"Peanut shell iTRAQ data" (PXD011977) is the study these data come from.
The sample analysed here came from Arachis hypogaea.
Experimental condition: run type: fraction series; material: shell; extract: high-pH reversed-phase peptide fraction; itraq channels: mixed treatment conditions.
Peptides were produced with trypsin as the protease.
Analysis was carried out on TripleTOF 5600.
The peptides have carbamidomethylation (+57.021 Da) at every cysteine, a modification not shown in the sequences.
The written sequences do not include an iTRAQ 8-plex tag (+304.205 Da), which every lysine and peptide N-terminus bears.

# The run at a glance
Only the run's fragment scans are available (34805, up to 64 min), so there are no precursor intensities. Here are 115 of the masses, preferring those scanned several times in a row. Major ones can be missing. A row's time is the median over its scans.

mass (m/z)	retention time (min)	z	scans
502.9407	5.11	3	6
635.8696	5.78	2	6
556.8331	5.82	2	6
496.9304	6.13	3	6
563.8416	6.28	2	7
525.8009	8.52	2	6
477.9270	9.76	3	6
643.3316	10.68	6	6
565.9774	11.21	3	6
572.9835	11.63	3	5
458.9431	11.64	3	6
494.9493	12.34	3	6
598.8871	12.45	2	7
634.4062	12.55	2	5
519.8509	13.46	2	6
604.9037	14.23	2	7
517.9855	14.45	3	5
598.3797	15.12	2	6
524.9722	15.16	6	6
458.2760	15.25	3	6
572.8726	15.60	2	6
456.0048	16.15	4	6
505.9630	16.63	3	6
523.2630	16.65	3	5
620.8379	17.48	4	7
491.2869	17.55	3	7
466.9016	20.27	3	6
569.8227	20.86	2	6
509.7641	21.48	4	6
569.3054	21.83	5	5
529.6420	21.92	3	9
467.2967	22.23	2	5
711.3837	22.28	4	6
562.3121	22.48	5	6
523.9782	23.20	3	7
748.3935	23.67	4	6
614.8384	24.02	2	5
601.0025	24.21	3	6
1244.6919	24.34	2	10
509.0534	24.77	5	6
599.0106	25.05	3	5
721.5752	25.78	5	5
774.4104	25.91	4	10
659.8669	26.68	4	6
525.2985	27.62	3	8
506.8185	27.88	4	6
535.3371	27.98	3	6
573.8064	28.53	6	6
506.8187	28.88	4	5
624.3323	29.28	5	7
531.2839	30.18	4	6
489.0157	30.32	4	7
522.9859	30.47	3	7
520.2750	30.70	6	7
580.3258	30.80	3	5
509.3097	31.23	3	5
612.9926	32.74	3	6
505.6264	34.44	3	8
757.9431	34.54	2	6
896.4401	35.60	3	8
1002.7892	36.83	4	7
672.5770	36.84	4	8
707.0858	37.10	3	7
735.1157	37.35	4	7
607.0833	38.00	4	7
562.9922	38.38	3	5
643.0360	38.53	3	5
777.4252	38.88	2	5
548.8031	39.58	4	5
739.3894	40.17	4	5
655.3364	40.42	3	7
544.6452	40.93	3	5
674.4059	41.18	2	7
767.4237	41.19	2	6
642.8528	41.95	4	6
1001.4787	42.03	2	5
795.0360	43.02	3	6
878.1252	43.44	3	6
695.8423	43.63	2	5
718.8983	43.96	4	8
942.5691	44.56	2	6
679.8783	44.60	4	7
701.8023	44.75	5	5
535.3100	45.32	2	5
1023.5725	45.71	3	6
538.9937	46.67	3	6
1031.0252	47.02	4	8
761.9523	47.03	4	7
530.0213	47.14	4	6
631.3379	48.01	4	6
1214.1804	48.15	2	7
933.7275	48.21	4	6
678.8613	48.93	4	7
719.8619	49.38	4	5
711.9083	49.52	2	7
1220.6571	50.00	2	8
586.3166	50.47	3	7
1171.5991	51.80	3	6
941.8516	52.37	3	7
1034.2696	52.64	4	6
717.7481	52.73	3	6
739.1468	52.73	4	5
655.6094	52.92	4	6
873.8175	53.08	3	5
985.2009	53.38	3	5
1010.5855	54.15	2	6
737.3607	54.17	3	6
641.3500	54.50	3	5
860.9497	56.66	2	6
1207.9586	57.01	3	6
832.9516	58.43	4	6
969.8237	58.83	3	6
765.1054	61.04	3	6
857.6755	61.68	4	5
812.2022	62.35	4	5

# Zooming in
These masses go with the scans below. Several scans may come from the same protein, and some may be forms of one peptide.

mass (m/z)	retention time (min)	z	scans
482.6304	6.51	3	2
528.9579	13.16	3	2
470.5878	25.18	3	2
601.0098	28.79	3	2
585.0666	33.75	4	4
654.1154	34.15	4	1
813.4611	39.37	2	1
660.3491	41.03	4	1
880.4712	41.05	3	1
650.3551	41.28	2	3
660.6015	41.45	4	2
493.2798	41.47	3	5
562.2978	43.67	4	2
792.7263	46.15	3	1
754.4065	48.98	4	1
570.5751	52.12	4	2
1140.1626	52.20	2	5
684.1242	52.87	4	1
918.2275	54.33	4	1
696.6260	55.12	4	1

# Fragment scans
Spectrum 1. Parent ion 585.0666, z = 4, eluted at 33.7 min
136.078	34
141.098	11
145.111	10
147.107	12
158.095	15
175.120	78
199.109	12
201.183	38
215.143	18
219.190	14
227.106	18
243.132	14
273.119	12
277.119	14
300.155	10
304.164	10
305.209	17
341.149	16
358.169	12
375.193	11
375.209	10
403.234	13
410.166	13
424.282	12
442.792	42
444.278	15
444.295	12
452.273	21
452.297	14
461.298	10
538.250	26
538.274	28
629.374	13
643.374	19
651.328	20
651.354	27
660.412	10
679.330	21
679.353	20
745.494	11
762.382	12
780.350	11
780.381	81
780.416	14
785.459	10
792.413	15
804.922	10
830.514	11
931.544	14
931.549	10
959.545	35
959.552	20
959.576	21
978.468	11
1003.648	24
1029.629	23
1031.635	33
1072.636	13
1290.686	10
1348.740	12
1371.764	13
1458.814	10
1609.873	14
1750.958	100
What it could be:
- FKFPENSVELYAER [99%]
From: 40S ribosomal protein S3 (Ahy_A01g001693, A0A0A6ZDX8)
What each peak is: 136.078 (immonium Y); 158.095 (y1-NH3); 175.120 (y1); 304.164 (y2); 305.209 (cleaved tag); 358.169 (y3-NH3); 375.193 (y3); 424.282 (a1); 442.792 (b2++); 452.273 (b1); 538.250 (y4); 629.374 (b5++); 651.354 (y5); 762.382 (y6-H2O); 780.381 (y6); 1003.648 (a3); 1031.635 (b3); 1371.764 (b6); 1458.814 (b7)

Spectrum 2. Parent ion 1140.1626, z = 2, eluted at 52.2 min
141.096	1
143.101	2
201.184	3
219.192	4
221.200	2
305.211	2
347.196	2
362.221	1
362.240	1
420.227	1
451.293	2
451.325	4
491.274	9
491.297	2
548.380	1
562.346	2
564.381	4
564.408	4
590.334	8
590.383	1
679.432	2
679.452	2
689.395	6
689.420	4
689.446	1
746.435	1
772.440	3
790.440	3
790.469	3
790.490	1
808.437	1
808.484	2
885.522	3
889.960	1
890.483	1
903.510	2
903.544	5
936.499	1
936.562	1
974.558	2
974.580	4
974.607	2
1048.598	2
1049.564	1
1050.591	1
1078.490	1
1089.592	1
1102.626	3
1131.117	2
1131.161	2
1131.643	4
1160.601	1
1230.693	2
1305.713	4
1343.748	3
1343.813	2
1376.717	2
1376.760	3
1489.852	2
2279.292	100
What it could be:
- GEVVTLAQQLQEDLK [99%]
From: alanine transaminase (Ahy_B02g057821, A0A445AD24)
What each peak is: 305.211 (cleaved tag); 362.240 (b1); 451.325 (y1); 491.274 (b2); 562.346 (a3); 564.408 (y2); 590.334 (b3); 679.432 (y3); 689.420 (b4); 772.440 (b5-H2O); 790.469 (b5); 808.484 (y4); 885.522 (b6-H2O); 903.544 (b6); 974.580 (b7); 1102.626 (b8); 1131.161 (precursor-H2O++); 1131.643 (precursor-NH3++); 1230.693 (b9); 1305.713 (y8); 1376.760 (y9); 1489.852 (y10); 2279.292 (precursor)

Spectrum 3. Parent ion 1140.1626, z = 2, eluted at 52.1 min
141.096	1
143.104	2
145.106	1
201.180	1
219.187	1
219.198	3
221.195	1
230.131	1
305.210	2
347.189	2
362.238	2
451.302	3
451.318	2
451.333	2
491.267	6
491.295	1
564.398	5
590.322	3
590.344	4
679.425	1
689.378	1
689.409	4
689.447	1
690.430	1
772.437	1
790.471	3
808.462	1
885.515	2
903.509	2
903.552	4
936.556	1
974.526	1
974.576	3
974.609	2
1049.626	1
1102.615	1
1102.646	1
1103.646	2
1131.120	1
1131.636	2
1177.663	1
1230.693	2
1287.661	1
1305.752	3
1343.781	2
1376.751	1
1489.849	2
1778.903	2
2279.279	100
The same precursor as scan 2 and at about the same time. Recurring here: that scan's b7, b8, b9, y1, y2, y3, y9 and y10.
What it could be:
- GEVVTLAQQLQEDLK [99%]
From: alanine transaminase (Ahy_B02g057821, A0A445AD24)
What each peak is: 305.210 (cleaved tag); 362.238 (b1); 451.318 (y1); 491.267 (b2); 564.398 (y2); 590.344 (b3); 679.425 (y3); 689.409 (b4); 772.437 (b5-H2O); 790.471 (b5); 808.462 (y4); 903.552 (b6); 974.576 (b7); 1049.626 (y6); 1102.646 (b8); 1131.636 (precursor-NH3++); 1177.663 (y7); 1230.693 (b9); 1305.752 (y8); 1343.781 (b10); 1376.751 (y9); 1489.849 (y10)

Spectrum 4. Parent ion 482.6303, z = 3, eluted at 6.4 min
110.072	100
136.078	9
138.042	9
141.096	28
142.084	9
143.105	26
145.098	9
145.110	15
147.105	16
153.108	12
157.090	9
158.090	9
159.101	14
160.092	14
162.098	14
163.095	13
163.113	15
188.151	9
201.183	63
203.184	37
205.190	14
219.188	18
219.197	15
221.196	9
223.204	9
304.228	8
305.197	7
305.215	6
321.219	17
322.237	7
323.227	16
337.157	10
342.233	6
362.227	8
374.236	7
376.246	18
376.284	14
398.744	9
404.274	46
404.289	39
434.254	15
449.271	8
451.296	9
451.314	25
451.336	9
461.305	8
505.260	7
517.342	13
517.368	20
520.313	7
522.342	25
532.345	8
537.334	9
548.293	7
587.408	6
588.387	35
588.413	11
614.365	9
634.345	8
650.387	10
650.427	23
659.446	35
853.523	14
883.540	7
What it could be:
- VLAAHGAAK [98%]
From: ribose-phosphate diphosphokinase (Ahy_A07g031394, A0A444YEU5)
What each peak is: 110.072 (immonium H); 305.215 (cleaved tag); 376.284 (a1); 404.274 (b1); 451.314 (y1); 517.368 (b2); 588.413 (b3); 659.446 (b4); 853.523 (b6)

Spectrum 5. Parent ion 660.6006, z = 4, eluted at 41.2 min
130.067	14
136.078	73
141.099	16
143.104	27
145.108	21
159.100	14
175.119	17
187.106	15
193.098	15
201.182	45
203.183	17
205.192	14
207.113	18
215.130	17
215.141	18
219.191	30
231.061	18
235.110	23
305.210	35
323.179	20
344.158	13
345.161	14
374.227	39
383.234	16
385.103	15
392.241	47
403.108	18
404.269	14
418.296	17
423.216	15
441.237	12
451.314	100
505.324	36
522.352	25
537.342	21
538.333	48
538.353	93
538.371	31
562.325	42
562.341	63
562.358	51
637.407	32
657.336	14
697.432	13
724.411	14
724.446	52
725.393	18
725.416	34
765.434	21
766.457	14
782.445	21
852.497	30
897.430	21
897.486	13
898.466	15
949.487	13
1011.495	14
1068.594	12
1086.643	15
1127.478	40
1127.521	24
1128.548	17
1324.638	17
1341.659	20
What it could be:
- SLGYGDN(deam)DITLVSFQSVSK [80%]
- SLGYGDNDITLVSFQSVSK at M+1 [10%]
From: alanine transaminase (Ahy_B02g057821, A0A445AD24)
What each peak is (top candidate): 136.078 (immonium Y); 305.210 (cleaved tag); 392.241 (b1); 403.108 (int GDN(deam)D); 451.314 (y1); 505.324 (b2); 538.353 (y2); 562.358 (b3); 637.407 (y3); 724.446 (y4); 725.416 (b4); 782.445 (b5); 852.497 (y5); 949.487 (y15-NH3++); 1068.594 (y7-H2O); 1127.521 (b8); 1324.638 (b10-NH3); 1341.659 (b10)

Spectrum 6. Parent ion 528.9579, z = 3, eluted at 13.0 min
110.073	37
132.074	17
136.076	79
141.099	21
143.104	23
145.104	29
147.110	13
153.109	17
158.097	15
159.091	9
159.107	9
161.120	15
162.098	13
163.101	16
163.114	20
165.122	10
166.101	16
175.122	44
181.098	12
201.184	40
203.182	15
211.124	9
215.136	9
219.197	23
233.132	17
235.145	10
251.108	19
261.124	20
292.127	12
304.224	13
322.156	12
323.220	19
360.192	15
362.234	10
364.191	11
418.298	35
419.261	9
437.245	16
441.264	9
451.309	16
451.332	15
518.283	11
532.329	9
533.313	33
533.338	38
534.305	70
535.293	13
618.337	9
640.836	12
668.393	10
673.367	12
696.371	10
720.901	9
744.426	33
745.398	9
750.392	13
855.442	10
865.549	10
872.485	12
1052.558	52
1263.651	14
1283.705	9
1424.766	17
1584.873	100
What it could be:
- LDYQARPYVR [65%]
From: Dolichyl-diphosphooligosaccharide--protein glycosyltransferase subunit 1 (Ahy_A08g037775, A0A445BRS1), if the peptide is right
What each peak is: 136.076 (immonium Y); 175.122 (y1); 360.192 (int PYV); 418.298 (b1); 437.245 (y3); 534.305 (y4); 668.393 (a3); 673.367 (y5-NH3); 744.426 (y6-NH3); 872.485 (y7-NH3); 1052.558 (y8)

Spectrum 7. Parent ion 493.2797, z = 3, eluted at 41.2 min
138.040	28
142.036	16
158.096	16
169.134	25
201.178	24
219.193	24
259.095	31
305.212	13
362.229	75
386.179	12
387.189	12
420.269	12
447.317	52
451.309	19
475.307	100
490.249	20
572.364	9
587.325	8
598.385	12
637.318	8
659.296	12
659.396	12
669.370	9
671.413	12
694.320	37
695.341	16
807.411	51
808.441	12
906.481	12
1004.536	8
What it could be:
- GIPVLGFSPMR [99%]
From: N-acyl-aliphatic-L-amino acid amidohydrolase (Ahy_A10g049332, A0A445B6X6)
What each peak is: 305.212 (cleaved tag); 362.229 (b1); 386.179 (y3-NH3); 447.317 (a2); 475.307 (b2); 490.249 (y4); 572.364 (b3); 637.318 (y5); 694.320 (y6); 807.411 (y7); 906.481 (y8)

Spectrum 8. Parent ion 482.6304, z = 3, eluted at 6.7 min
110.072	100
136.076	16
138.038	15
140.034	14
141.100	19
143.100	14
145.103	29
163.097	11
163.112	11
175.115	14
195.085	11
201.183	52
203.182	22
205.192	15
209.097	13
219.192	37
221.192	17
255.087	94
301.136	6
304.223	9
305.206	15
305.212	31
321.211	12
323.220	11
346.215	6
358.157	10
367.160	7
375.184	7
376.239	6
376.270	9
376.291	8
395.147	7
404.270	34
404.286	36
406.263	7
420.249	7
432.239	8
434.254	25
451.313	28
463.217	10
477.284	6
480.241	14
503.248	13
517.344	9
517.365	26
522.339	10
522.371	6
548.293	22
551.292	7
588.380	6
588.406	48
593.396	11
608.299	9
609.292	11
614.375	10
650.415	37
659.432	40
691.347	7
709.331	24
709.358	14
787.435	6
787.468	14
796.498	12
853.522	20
Same precursor as scan 4 and at about the same time. Recurring here: scan 4's b2, b3, b4, b6 and y1.
What it could be:
- VLAAHGAAK [99%]
From: ribose-phosphate diphosphokinase (Ahy_A07g031394, A0A444YEU5)
What each peak is: 110.072 (immonium H); 305.212 (cleaved tag); 376.291 (a1); 404.286 (b1); 451.313 (y1); 517.365 (b2); 588.406 (b3); 593.396 (y3); 650.415 (y4); 659.432 (b4); 787.468 (y5); 796.498 (b5); 853.522 (b6)

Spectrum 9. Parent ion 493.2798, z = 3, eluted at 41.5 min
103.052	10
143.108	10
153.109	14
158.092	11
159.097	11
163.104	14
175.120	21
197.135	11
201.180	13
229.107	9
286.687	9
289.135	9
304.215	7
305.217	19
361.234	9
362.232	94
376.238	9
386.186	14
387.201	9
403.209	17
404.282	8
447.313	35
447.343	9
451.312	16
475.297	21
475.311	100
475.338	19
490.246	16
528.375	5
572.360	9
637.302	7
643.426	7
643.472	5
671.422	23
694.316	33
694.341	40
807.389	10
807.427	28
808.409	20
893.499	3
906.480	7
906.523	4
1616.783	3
The same precursor as scan 7 and at about the same time. The peaks in common include scan 7's b1, b2, b3, y4, y7 and y8.
What it could be:
- GIPVLGFSPMR [99%]
From: N-acyl-aliphatic-L-amino acid amidohydrolase (Ahy_A10g049332, A0A445B6X6)
What each peak is: 158.092 (y1-NH3); 175.120 (y1); 289.135 (y2-NH3); 362.232 (b1); 386.186 (y3-NH3); 403.209 (y3); 447.313 (a2); 475.311 (b2); 490.246 (y4); 572.360 (b3); 637.302 (y5); 671.422 (b4); 694.341 (y6); 807.427 (y7); 906.480 (y8)

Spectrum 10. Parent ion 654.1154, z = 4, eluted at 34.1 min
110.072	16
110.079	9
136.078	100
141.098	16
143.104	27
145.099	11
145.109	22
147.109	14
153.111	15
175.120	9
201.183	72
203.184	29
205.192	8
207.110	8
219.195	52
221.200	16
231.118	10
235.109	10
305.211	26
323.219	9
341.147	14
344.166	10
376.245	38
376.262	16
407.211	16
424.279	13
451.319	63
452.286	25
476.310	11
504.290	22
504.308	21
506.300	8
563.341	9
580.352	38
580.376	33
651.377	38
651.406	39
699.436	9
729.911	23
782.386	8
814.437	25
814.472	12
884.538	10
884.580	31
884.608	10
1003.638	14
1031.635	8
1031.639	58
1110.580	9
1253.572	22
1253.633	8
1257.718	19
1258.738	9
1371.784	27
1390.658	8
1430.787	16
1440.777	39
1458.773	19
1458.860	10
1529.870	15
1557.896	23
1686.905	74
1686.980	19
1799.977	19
What it could be:
- FKFPENSVELYAEK [99%]
From: a variant or close relative of 40S ribosomal protein S3 (Ahy_A01g001693, A0A0A6ZDX8)
What each peak is: 136.078 (immonium Y); 305.211 (cleaved tag); 341.147 (int PEN); 424.279 (a1); 451.319 (y1); 452.286 (b1); 563.341 (y2-NH3); 580.352 (y2); 651.406 (y3); 729.911 (b7++); 814.472 (y4); 884.580 (b2); 1003.638 (a3); 1031.639 (b3); 1371.784 (b6); 1557.896 (b8); 1686.905 (b9)

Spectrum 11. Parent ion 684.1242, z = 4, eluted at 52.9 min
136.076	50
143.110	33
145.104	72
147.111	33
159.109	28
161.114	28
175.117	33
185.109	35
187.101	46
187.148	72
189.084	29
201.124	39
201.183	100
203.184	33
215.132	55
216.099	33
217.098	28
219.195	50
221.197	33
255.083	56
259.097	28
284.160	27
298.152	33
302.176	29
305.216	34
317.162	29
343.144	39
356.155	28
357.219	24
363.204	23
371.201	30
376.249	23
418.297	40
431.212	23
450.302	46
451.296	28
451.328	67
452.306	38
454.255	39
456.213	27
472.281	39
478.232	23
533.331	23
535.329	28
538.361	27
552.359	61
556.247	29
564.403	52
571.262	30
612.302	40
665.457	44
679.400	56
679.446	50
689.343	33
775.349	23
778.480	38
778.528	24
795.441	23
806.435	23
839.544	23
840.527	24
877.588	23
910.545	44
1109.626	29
What it could be:
- IGNLHAEEGGMNNSARLTIK [50%]
From: RNase H type-1 domain-containing protein (Ahy_B04g069400, A0A444ZCG8), if the peptide is right
What each peak is: 418.297 (b1); 564.403 (y2); 665.457 (y3); 778.528 (y4); 910.545 (b6)

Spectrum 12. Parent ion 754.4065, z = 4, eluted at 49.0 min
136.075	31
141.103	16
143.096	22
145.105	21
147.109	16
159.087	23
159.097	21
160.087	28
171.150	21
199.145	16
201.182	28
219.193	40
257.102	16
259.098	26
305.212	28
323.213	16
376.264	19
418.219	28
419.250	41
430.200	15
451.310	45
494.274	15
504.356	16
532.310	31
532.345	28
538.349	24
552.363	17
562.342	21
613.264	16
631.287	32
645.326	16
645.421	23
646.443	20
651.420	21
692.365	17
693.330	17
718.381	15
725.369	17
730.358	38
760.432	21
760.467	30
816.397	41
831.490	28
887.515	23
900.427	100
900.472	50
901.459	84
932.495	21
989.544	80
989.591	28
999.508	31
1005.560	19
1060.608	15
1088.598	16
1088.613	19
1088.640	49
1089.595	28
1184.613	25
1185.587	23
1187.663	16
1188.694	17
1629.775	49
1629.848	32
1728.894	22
What it could be:
- NLLN(deam)ATGVVVVPGSGFGQVPGTWHFR [90%]
From: alanine transaminase (Ahy_B02g057821, A0A445AD24)
What each peak is: 305.212 (cleaved tag); 419.250 (b1); 532.345 (b2); 645.326 (y4); 645.421 (b3); 760.432 (b4); 831.490 (b5); 900.427 (y7); 989.544 (b7); 999.508 (y8); 1088.613 (b8); 1184.613 (y10); 1185.587 (y23++); 1187.663 (b9); 1629.775 (y15); 1728.894 (y16)

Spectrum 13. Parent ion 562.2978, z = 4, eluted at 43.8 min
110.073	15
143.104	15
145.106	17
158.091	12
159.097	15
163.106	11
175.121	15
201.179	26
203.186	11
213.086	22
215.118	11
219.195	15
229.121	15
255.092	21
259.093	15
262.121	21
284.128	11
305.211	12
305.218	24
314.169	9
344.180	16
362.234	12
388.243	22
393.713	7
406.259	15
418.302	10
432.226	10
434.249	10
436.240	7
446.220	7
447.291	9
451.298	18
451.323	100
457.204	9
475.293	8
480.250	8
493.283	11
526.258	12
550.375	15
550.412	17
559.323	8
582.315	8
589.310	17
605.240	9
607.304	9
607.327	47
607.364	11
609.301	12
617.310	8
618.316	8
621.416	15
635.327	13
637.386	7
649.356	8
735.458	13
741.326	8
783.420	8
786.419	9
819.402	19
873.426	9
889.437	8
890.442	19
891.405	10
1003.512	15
What it could be:
- TSNPDALETMFNAVK [99%]
From: TOG domain-containing protein (Ahy_A06g027591, A0A445CP60)
What each peak is: 305.211 (cleaved tag); 314.169 (int ALE); 344.180 (int LET); 406.259 (b1); 493.283 (b2); 550.375 (y2); 589.310 (b3-H2O); 607.327 (b3); 621.416 (y3); 735.458 (y4); 819.402 (b5); 873.426 (b6-NH3); 890.442 (b6); 1003.512 (b7)

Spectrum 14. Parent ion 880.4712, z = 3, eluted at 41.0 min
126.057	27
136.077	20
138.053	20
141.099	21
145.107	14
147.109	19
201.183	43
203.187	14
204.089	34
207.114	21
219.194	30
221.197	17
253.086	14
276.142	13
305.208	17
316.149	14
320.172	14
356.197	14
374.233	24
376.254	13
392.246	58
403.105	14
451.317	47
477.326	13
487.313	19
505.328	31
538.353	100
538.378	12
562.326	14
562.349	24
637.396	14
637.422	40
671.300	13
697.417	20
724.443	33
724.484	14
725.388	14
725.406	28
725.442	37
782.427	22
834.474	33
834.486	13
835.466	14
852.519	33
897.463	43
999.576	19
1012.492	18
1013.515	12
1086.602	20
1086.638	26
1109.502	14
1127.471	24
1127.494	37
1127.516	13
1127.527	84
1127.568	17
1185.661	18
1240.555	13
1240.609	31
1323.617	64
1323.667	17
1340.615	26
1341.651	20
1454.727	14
What it could be:
- SLGYGDN(deam)DITLVSFQSVSK [99%]
From: alanine transaminase (Ahy_B02g057821, A0A445AD24)
What each peak is: 136.077 (immonium Y); 392.246 (b1); 451.317 (y1); 477.326 (a2); 487.313 (b2-H2O); 505.328 (b2); 538.353 (y2); 562.349 (b3); 637.422 (y3); 697.417 (a4); 724.443 (y4); 725.406 (b4); 782.427 (b5); 834.486 (y5-H2O); 835.466 (y5-NH3); 852.519 (y5); 897.463 (b6); 999.576 (y6); 1012.492 (b7); 1086.602 (y7); 1109.502 (b8-H2O); 1127.516 (b8); 1185.661 (y8); 1240.609 (b9); 1323.617 (b10-H2O); 1341.651 (b10); 1454.727 (b11)

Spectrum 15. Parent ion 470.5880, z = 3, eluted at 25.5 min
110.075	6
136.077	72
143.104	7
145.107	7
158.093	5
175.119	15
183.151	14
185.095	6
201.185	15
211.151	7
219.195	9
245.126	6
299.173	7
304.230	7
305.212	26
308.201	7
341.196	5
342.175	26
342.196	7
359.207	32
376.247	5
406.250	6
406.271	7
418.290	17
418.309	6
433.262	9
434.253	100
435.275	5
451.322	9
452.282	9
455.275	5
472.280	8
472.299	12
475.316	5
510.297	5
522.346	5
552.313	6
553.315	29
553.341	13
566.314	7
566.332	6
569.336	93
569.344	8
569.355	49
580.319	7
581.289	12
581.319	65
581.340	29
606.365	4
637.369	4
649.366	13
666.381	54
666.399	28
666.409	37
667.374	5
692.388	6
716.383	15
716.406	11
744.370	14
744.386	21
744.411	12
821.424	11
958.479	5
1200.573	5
What it could be:
- EFYPPLPSR [99%]
From: DUF642 domain-containing protein (Ahy_A08g040392, A0A445BZF1)
What each peak is: 136.077 (immonium Y); 158.093 (y1-NH3); 175.119 (y1); 245.126 (y2-NH3); 305.212 (cleaved tag); 341.196 (y3-H2O); 342.175 (y3-NH3); 359.207 (y3); 434.253 (b1); 472.280 (y4); 552.313 (y5-NH3); 569.344 (y5); 581.319 (b2); 649.366 (y6-NH3); 666.399 (y6); 716.383 (a3); 744.386 (b3)

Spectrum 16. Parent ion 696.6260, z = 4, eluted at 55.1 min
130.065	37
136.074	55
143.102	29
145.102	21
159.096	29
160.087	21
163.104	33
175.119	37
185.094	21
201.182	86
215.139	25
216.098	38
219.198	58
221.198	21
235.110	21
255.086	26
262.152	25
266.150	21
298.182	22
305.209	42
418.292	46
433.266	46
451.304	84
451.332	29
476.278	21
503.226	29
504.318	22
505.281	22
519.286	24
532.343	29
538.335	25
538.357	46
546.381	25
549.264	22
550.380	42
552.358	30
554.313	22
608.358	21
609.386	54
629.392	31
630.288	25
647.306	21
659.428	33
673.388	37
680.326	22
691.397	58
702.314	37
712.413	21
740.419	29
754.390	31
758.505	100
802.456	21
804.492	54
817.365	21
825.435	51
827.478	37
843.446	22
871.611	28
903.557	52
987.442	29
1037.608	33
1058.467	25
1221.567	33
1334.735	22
What it could be:
- IWSLVSQSEPS(-h2o)VM(ox)PISMASK [15%]
- IWSLVSQS(-h2o)EPSVM(ox)PISMASK [5%]
- IWSLVS(-h2o)QSEPSVM(ox)PISMASK [5%]
From: TOG domain-containing protein (Ahy_A06g027591, A0A445CP60), if the peptide is right
What each peak is (top candidate): 418.292 (b1); 538.357 (y2); 609.386 (y3); 673.388 (b3-H2O); 691.397 (b3); 740.419 (y4); 804.492 (b4); 903.557 (b5); 1037.608 (y7); 1334.735 (b9)

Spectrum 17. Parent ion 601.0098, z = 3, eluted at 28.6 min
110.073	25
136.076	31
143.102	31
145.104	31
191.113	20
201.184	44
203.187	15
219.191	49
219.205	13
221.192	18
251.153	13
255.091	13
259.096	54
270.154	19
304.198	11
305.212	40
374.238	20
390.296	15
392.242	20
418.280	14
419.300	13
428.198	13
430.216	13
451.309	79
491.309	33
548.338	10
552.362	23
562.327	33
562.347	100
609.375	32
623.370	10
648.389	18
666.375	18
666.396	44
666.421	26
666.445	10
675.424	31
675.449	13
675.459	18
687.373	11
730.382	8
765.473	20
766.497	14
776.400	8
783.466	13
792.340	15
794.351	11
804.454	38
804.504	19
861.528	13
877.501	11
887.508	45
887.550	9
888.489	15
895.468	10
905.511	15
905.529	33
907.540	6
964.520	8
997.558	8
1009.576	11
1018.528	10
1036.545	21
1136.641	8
What it could be:
- SVAIETMVGGTK [99%]
From: Arginine biosynthesis bifunctional protein ArgJ, chloroplastic (Ahy_A02g008149, A0A445EE38)
What each peak is: 305.212 (cleaved tag); 374.238 (y5-H2O++); 392.242 (b1); 451.309 (y1); 491.309 (b2); 552.362 (y2); 562.347 (b3); 609.375 (y3); 648.389 (y4-H2O); 666.396 (y4); 675.424 (b4); 765.473 (y5); 887.508 (b6-H2O); 905.529 (b6); 997.558 (y7); 1036.545 (b7)

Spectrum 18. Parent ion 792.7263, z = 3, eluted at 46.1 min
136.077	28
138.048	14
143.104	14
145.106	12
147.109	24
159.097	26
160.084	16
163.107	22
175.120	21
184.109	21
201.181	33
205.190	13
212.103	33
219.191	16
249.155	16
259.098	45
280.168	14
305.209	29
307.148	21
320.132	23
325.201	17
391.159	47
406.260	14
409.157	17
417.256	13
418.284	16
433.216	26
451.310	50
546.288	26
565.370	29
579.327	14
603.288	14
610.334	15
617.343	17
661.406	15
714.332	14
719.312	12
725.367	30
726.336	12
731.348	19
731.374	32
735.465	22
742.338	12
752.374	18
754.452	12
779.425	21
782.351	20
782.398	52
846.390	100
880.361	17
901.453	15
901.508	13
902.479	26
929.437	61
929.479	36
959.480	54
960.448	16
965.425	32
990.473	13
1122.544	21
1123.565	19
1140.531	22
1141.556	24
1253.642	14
What it could be:
- SFADGFPNIYIN(deam)NAEELR at M+1 [65%]
- SFADGFPN(deam)IYIN(deam)NAEELR [20%]
From: ribose-phosphate diphosphokinase (Ahy_A07g031394, A0A444YEU5)
What each peak is (top candidate): 136.077 (immonium Y); 175.120 (y1); 391.159 (int FADG); 546.288 (y4); 714.332 (y6-NH3); 725.367 (b4); 731.374 (y6); 782.398 (b5); 846.390 (y7); 929.479 (b6); 959.480 (y8); 1122.544 (y9); 1253.642 (b9)

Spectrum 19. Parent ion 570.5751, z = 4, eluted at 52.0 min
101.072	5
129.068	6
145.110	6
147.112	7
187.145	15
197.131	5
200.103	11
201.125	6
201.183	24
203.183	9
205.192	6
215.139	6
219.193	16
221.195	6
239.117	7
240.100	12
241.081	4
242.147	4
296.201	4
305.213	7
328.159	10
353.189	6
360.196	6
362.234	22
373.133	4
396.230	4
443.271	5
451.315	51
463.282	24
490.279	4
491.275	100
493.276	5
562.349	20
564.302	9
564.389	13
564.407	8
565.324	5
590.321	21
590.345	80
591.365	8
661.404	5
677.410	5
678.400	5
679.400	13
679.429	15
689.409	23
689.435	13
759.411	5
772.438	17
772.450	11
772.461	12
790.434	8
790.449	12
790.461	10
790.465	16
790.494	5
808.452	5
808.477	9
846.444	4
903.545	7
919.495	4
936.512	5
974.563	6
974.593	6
Same neutral mass as scan 2, in a different charge state and at about the same time. Shared peaks include scan 2's b4, b5, b6, b7, y1, y2, y3 and y4.
What it could be:
- GEVVTLAQQLQEDLK [99%]
From: alanine transaminase (Ahy_B02g057821, A0A445AD24)
What each peak is: 101.072 (immonium Q); 187.145 (int TL-CO); 200.103 (int AQ); 201.125 (int VT); 215.139 (int TL); 305.213 (cleaved tag); 328.159 (int AQQ); 362.234 (b1); 373.133 (int QED); 396.230 (y4-NH3++); 451.315 (y1); 463.282 (a2); 491.275 (b2); 562.349 (a3); 564.407 (y2); 590.345 (b3); 679.429 (y3); 689.409 (b4); 772.450 (b5-H2O); 790.461 (b5); 808.477 (y4); 903.545 (b6); 919.495 (y5-NH3); 936.512 (y5); 974.593 (b7)

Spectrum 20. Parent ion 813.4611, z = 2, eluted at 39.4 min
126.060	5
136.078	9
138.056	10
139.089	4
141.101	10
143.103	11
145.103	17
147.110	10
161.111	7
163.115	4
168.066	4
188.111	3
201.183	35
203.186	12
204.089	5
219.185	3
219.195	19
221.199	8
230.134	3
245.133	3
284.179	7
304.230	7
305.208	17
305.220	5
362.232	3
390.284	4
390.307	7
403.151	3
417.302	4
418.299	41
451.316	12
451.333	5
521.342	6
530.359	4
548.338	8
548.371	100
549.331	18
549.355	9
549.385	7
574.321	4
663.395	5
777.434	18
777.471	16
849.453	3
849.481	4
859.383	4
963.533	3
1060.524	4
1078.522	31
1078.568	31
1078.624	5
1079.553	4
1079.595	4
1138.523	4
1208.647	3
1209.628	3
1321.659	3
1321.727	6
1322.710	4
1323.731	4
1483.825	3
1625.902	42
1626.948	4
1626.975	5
What it could be:
- IMLDWDPK [99%]
From: 40S ribosomal protein S3 (Ahy_A01g001693, A0A0A6ZDX8)
What each peak is: 390.307 (a1); 418.299 (b1); 451.316 (y1); 521.342 (a2); 530.359 (y2-H2O); 548.371 (y2); 549.331 (b2); 663.395 (y3); 777.434 (b4); 849.481 (y4); 963.533 (b5); 1060.524 (b6-H2O); 1078.568 (b6); 1208.647 (y7)

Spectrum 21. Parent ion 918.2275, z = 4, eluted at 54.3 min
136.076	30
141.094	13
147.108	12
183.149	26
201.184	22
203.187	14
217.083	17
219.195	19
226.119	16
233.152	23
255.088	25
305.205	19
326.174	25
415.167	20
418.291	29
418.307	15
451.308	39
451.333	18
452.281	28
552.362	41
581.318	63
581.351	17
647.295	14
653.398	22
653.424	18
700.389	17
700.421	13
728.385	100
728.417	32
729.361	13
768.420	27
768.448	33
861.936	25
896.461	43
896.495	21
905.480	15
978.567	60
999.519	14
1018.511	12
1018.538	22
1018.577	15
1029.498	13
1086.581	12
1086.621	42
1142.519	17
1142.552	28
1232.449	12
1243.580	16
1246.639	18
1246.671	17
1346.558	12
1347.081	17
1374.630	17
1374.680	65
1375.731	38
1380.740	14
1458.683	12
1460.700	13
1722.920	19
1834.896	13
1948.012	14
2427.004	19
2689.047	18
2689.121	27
What it could be:
- WEINGLVEYVTGGPQPGGMFFPVTHGIHAVR [50%]
From: DUF642 domain-containing protein (Ahy_A08g040392, A0A445BZF1), if the peptide is right
What each peak is: 136.076 (immonium Y); 861.936 (y16++); 1086.621 (y10); 1374.680 (y26-H2O++); 1380.740 (y12); 1722.920 (b13); 1948.012 (b15)

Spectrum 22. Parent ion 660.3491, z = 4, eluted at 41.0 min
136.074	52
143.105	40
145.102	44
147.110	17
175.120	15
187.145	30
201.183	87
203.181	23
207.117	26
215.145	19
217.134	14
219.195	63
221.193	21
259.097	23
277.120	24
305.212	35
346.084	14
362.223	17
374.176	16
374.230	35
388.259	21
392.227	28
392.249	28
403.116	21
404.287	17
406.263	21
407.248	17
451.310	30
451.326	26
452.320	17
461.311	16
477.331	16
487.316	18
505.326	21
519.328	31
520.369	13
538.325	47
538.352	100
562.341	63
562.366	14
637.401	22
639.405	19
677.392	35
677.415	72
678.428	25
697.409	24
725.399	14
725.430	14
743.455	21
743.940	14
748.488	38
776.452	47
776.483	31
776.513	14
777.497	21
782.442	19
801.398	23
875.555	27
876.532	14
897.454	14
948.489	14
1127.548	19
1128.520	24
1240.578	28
Compared with scan 14, this peptide measures about 1.02 Da lighter. The peaks in common include scan 14's b1, b2, b3, b4, b5, b6, y1 and y2.
What it could be:
- SLGYGDNDITLVSFQSVSK [90%]
From: alanine transaminase (Ahy_B02g057821, A0A445AD24)
What each peak is: 136.074 (immonium Y); 305.212 (cleaved tag); 392.249 (b1); 451.310 (y1); 477.331 (a2); 487.316 (b2-H2O); 505.326 (b2); 538.352 (y2); 562.341 (b3); 697.409 (a4); 725.399 (b4); 782.442 (b5); 897.454 (b6); 948.489 (y15-H2O++)

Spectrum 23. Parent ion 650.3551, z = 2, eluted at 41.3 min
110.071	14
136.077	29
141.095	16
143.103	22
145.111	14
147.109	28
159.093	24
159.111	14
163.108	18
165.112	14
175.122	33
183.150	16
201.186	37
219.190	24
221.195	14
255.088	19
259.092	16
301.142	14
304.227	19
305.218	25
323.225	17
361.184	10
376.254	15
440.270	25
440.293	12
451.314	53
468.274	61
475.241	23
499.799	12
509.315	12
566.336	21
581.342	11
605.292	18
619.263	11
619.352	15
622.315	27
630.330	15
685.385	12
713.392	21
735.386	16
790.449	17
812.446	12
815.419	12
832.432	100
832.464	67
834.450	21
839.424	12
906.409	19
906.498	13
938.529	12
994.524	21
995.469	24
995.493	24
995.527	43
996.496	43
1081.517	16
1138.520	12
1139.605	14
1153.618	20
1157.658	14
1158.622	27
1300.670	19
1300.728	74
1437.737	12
What it could be:
- YPLFGGWR [95%]
From: Dolichyl-diphosphooligosaccharide--protein glycosyltransferase subunit 1 (Ahy_A08g037775, A0A445BRS1)
What each peak is: 136.077 (immonium Y); 159.093 (immonium W); 175.122 (y1); 468.274 (b1); 475.241 (y4); 605.292 (y5-NH3); 622.315 (y5); 735.386 (y6); 815.419 (y7-NH3); 832.432 (y7)

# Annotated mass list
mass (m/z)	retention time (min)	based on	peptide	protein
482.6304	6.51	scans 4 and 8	VLAAHGAAK	ribose-phosphate diphosphokinase (A0A444YEU5)
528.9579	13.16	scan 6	LDYQARPYVR (uncertain)	Dolichyl-diphosphooligosaccharide--protein glycosyltransferase subunit 1 (A0A445BRS1), if the peptide is right
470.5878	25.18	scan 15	EFYPPLPSR	DUF642 domain-containing protein (A0A445BZF1)
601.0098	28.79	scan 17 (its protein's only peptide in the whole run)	SVAIETMVGGTK	Arginine biosynthesis bifunctional protein ArgJ, chloroplastic (A0A445EE38) (rests on one peptide)
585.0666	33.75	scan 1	FKFPENSVELYAER	40S ribosomal protein S3 (A0A0A6ZDX8)
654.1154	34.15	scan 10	FKFPENSVELYAEK	a variant or close relative of 40S ribosomal protein S3 (A0A0A6ZDX8)
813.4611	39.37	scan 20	IMLDWDPK	40S ribosomal protein S3 (A0A0A6ZDX8)
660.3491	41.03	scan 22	SLGYGDNDITLVSFQSVSK	alanine transaminase (A0A445AD24)
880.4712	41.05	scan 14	SLGYGDN(deam)DITLVSFQSVSK	alanine transaminase (A0A445AD24)
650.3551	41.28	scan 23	YPLFGGWR	Dolichyl-diphosphooligosaccharide--protein glycosyltransferase subunit 1 (A0A445BRS1)
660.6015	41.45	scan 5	SLGYGDN(deam)DITLVSFQSVSK (uncertain)	alanine transaminase (A0A445AD24)
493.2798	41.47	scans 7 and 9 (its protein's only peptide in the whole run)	GIPVLGFSPMR	N-acyl-aliphatic-L-amino acid amidohydrolase (A0A445B6X6) (rests on one peptide)
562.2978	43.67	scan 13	TSNPDALETMFNAVK	TOG domain-containing protein (A0A445CP60)
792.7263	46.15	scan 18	SFADGFPNIYIN(deam)NAEELR at M+1 (uncertain)	ribose-phosphate diphosphokinase (A0A444YEU5)
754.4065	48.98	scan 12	NLLN(deam)ATGVVVVPGSGFGQVPGTWHFR	alanine transaminase (A0A445AD24)
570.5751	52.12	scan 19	GEVVTLAQQLQEDLK	alanine transaminase (A0A445AD24)
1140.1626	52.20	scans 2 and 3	GEVVTLAQQLQEDLK	alanine transaminase (A0A445AD24)
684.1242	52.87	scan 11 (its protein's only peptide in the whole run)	IGNLHAEEGGMNNSARLTIK (only a guess)	RNase H type-1 domain-containing protein (A0A444ZCG8), if the peptide is right (rests on one peptide)
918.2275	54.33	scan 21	WEINGLVEYVTGGPQPGGMFFPVTHGIHAVR (uncertain)	DUF642 domain-containing protein (A0A445BZF1), if the peptide is right
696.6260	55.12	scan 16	IWSLVSQSEPS(-h2o)VM(ox)PISMASK (only a guess)	TOG domain-containing protein (A0A445CP60), if the peptide is right

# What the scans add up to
- Scans 1, 10 and 20: 3 peptides of 40S ribosomal protein S3 (Ahy_A01g001693, A0A0A6ZDX8) or of its close relatives.
- Scans 2, 3, 5, 12, 14, 19 and 22: 3 peptides of alanine transaminase (Ahy_B02g057821, A0A445AD24). These scans cover residues 94-108, 352-370 and 498-523 of its 553 residues.
- Scans 4, 8 and 18: 2 peptides of ribose-phosphate diphosphokinase (Ahy_A07g031394, A0A444YEU5). These scans cover residues 50-67 and 254-262 of its 328 residues.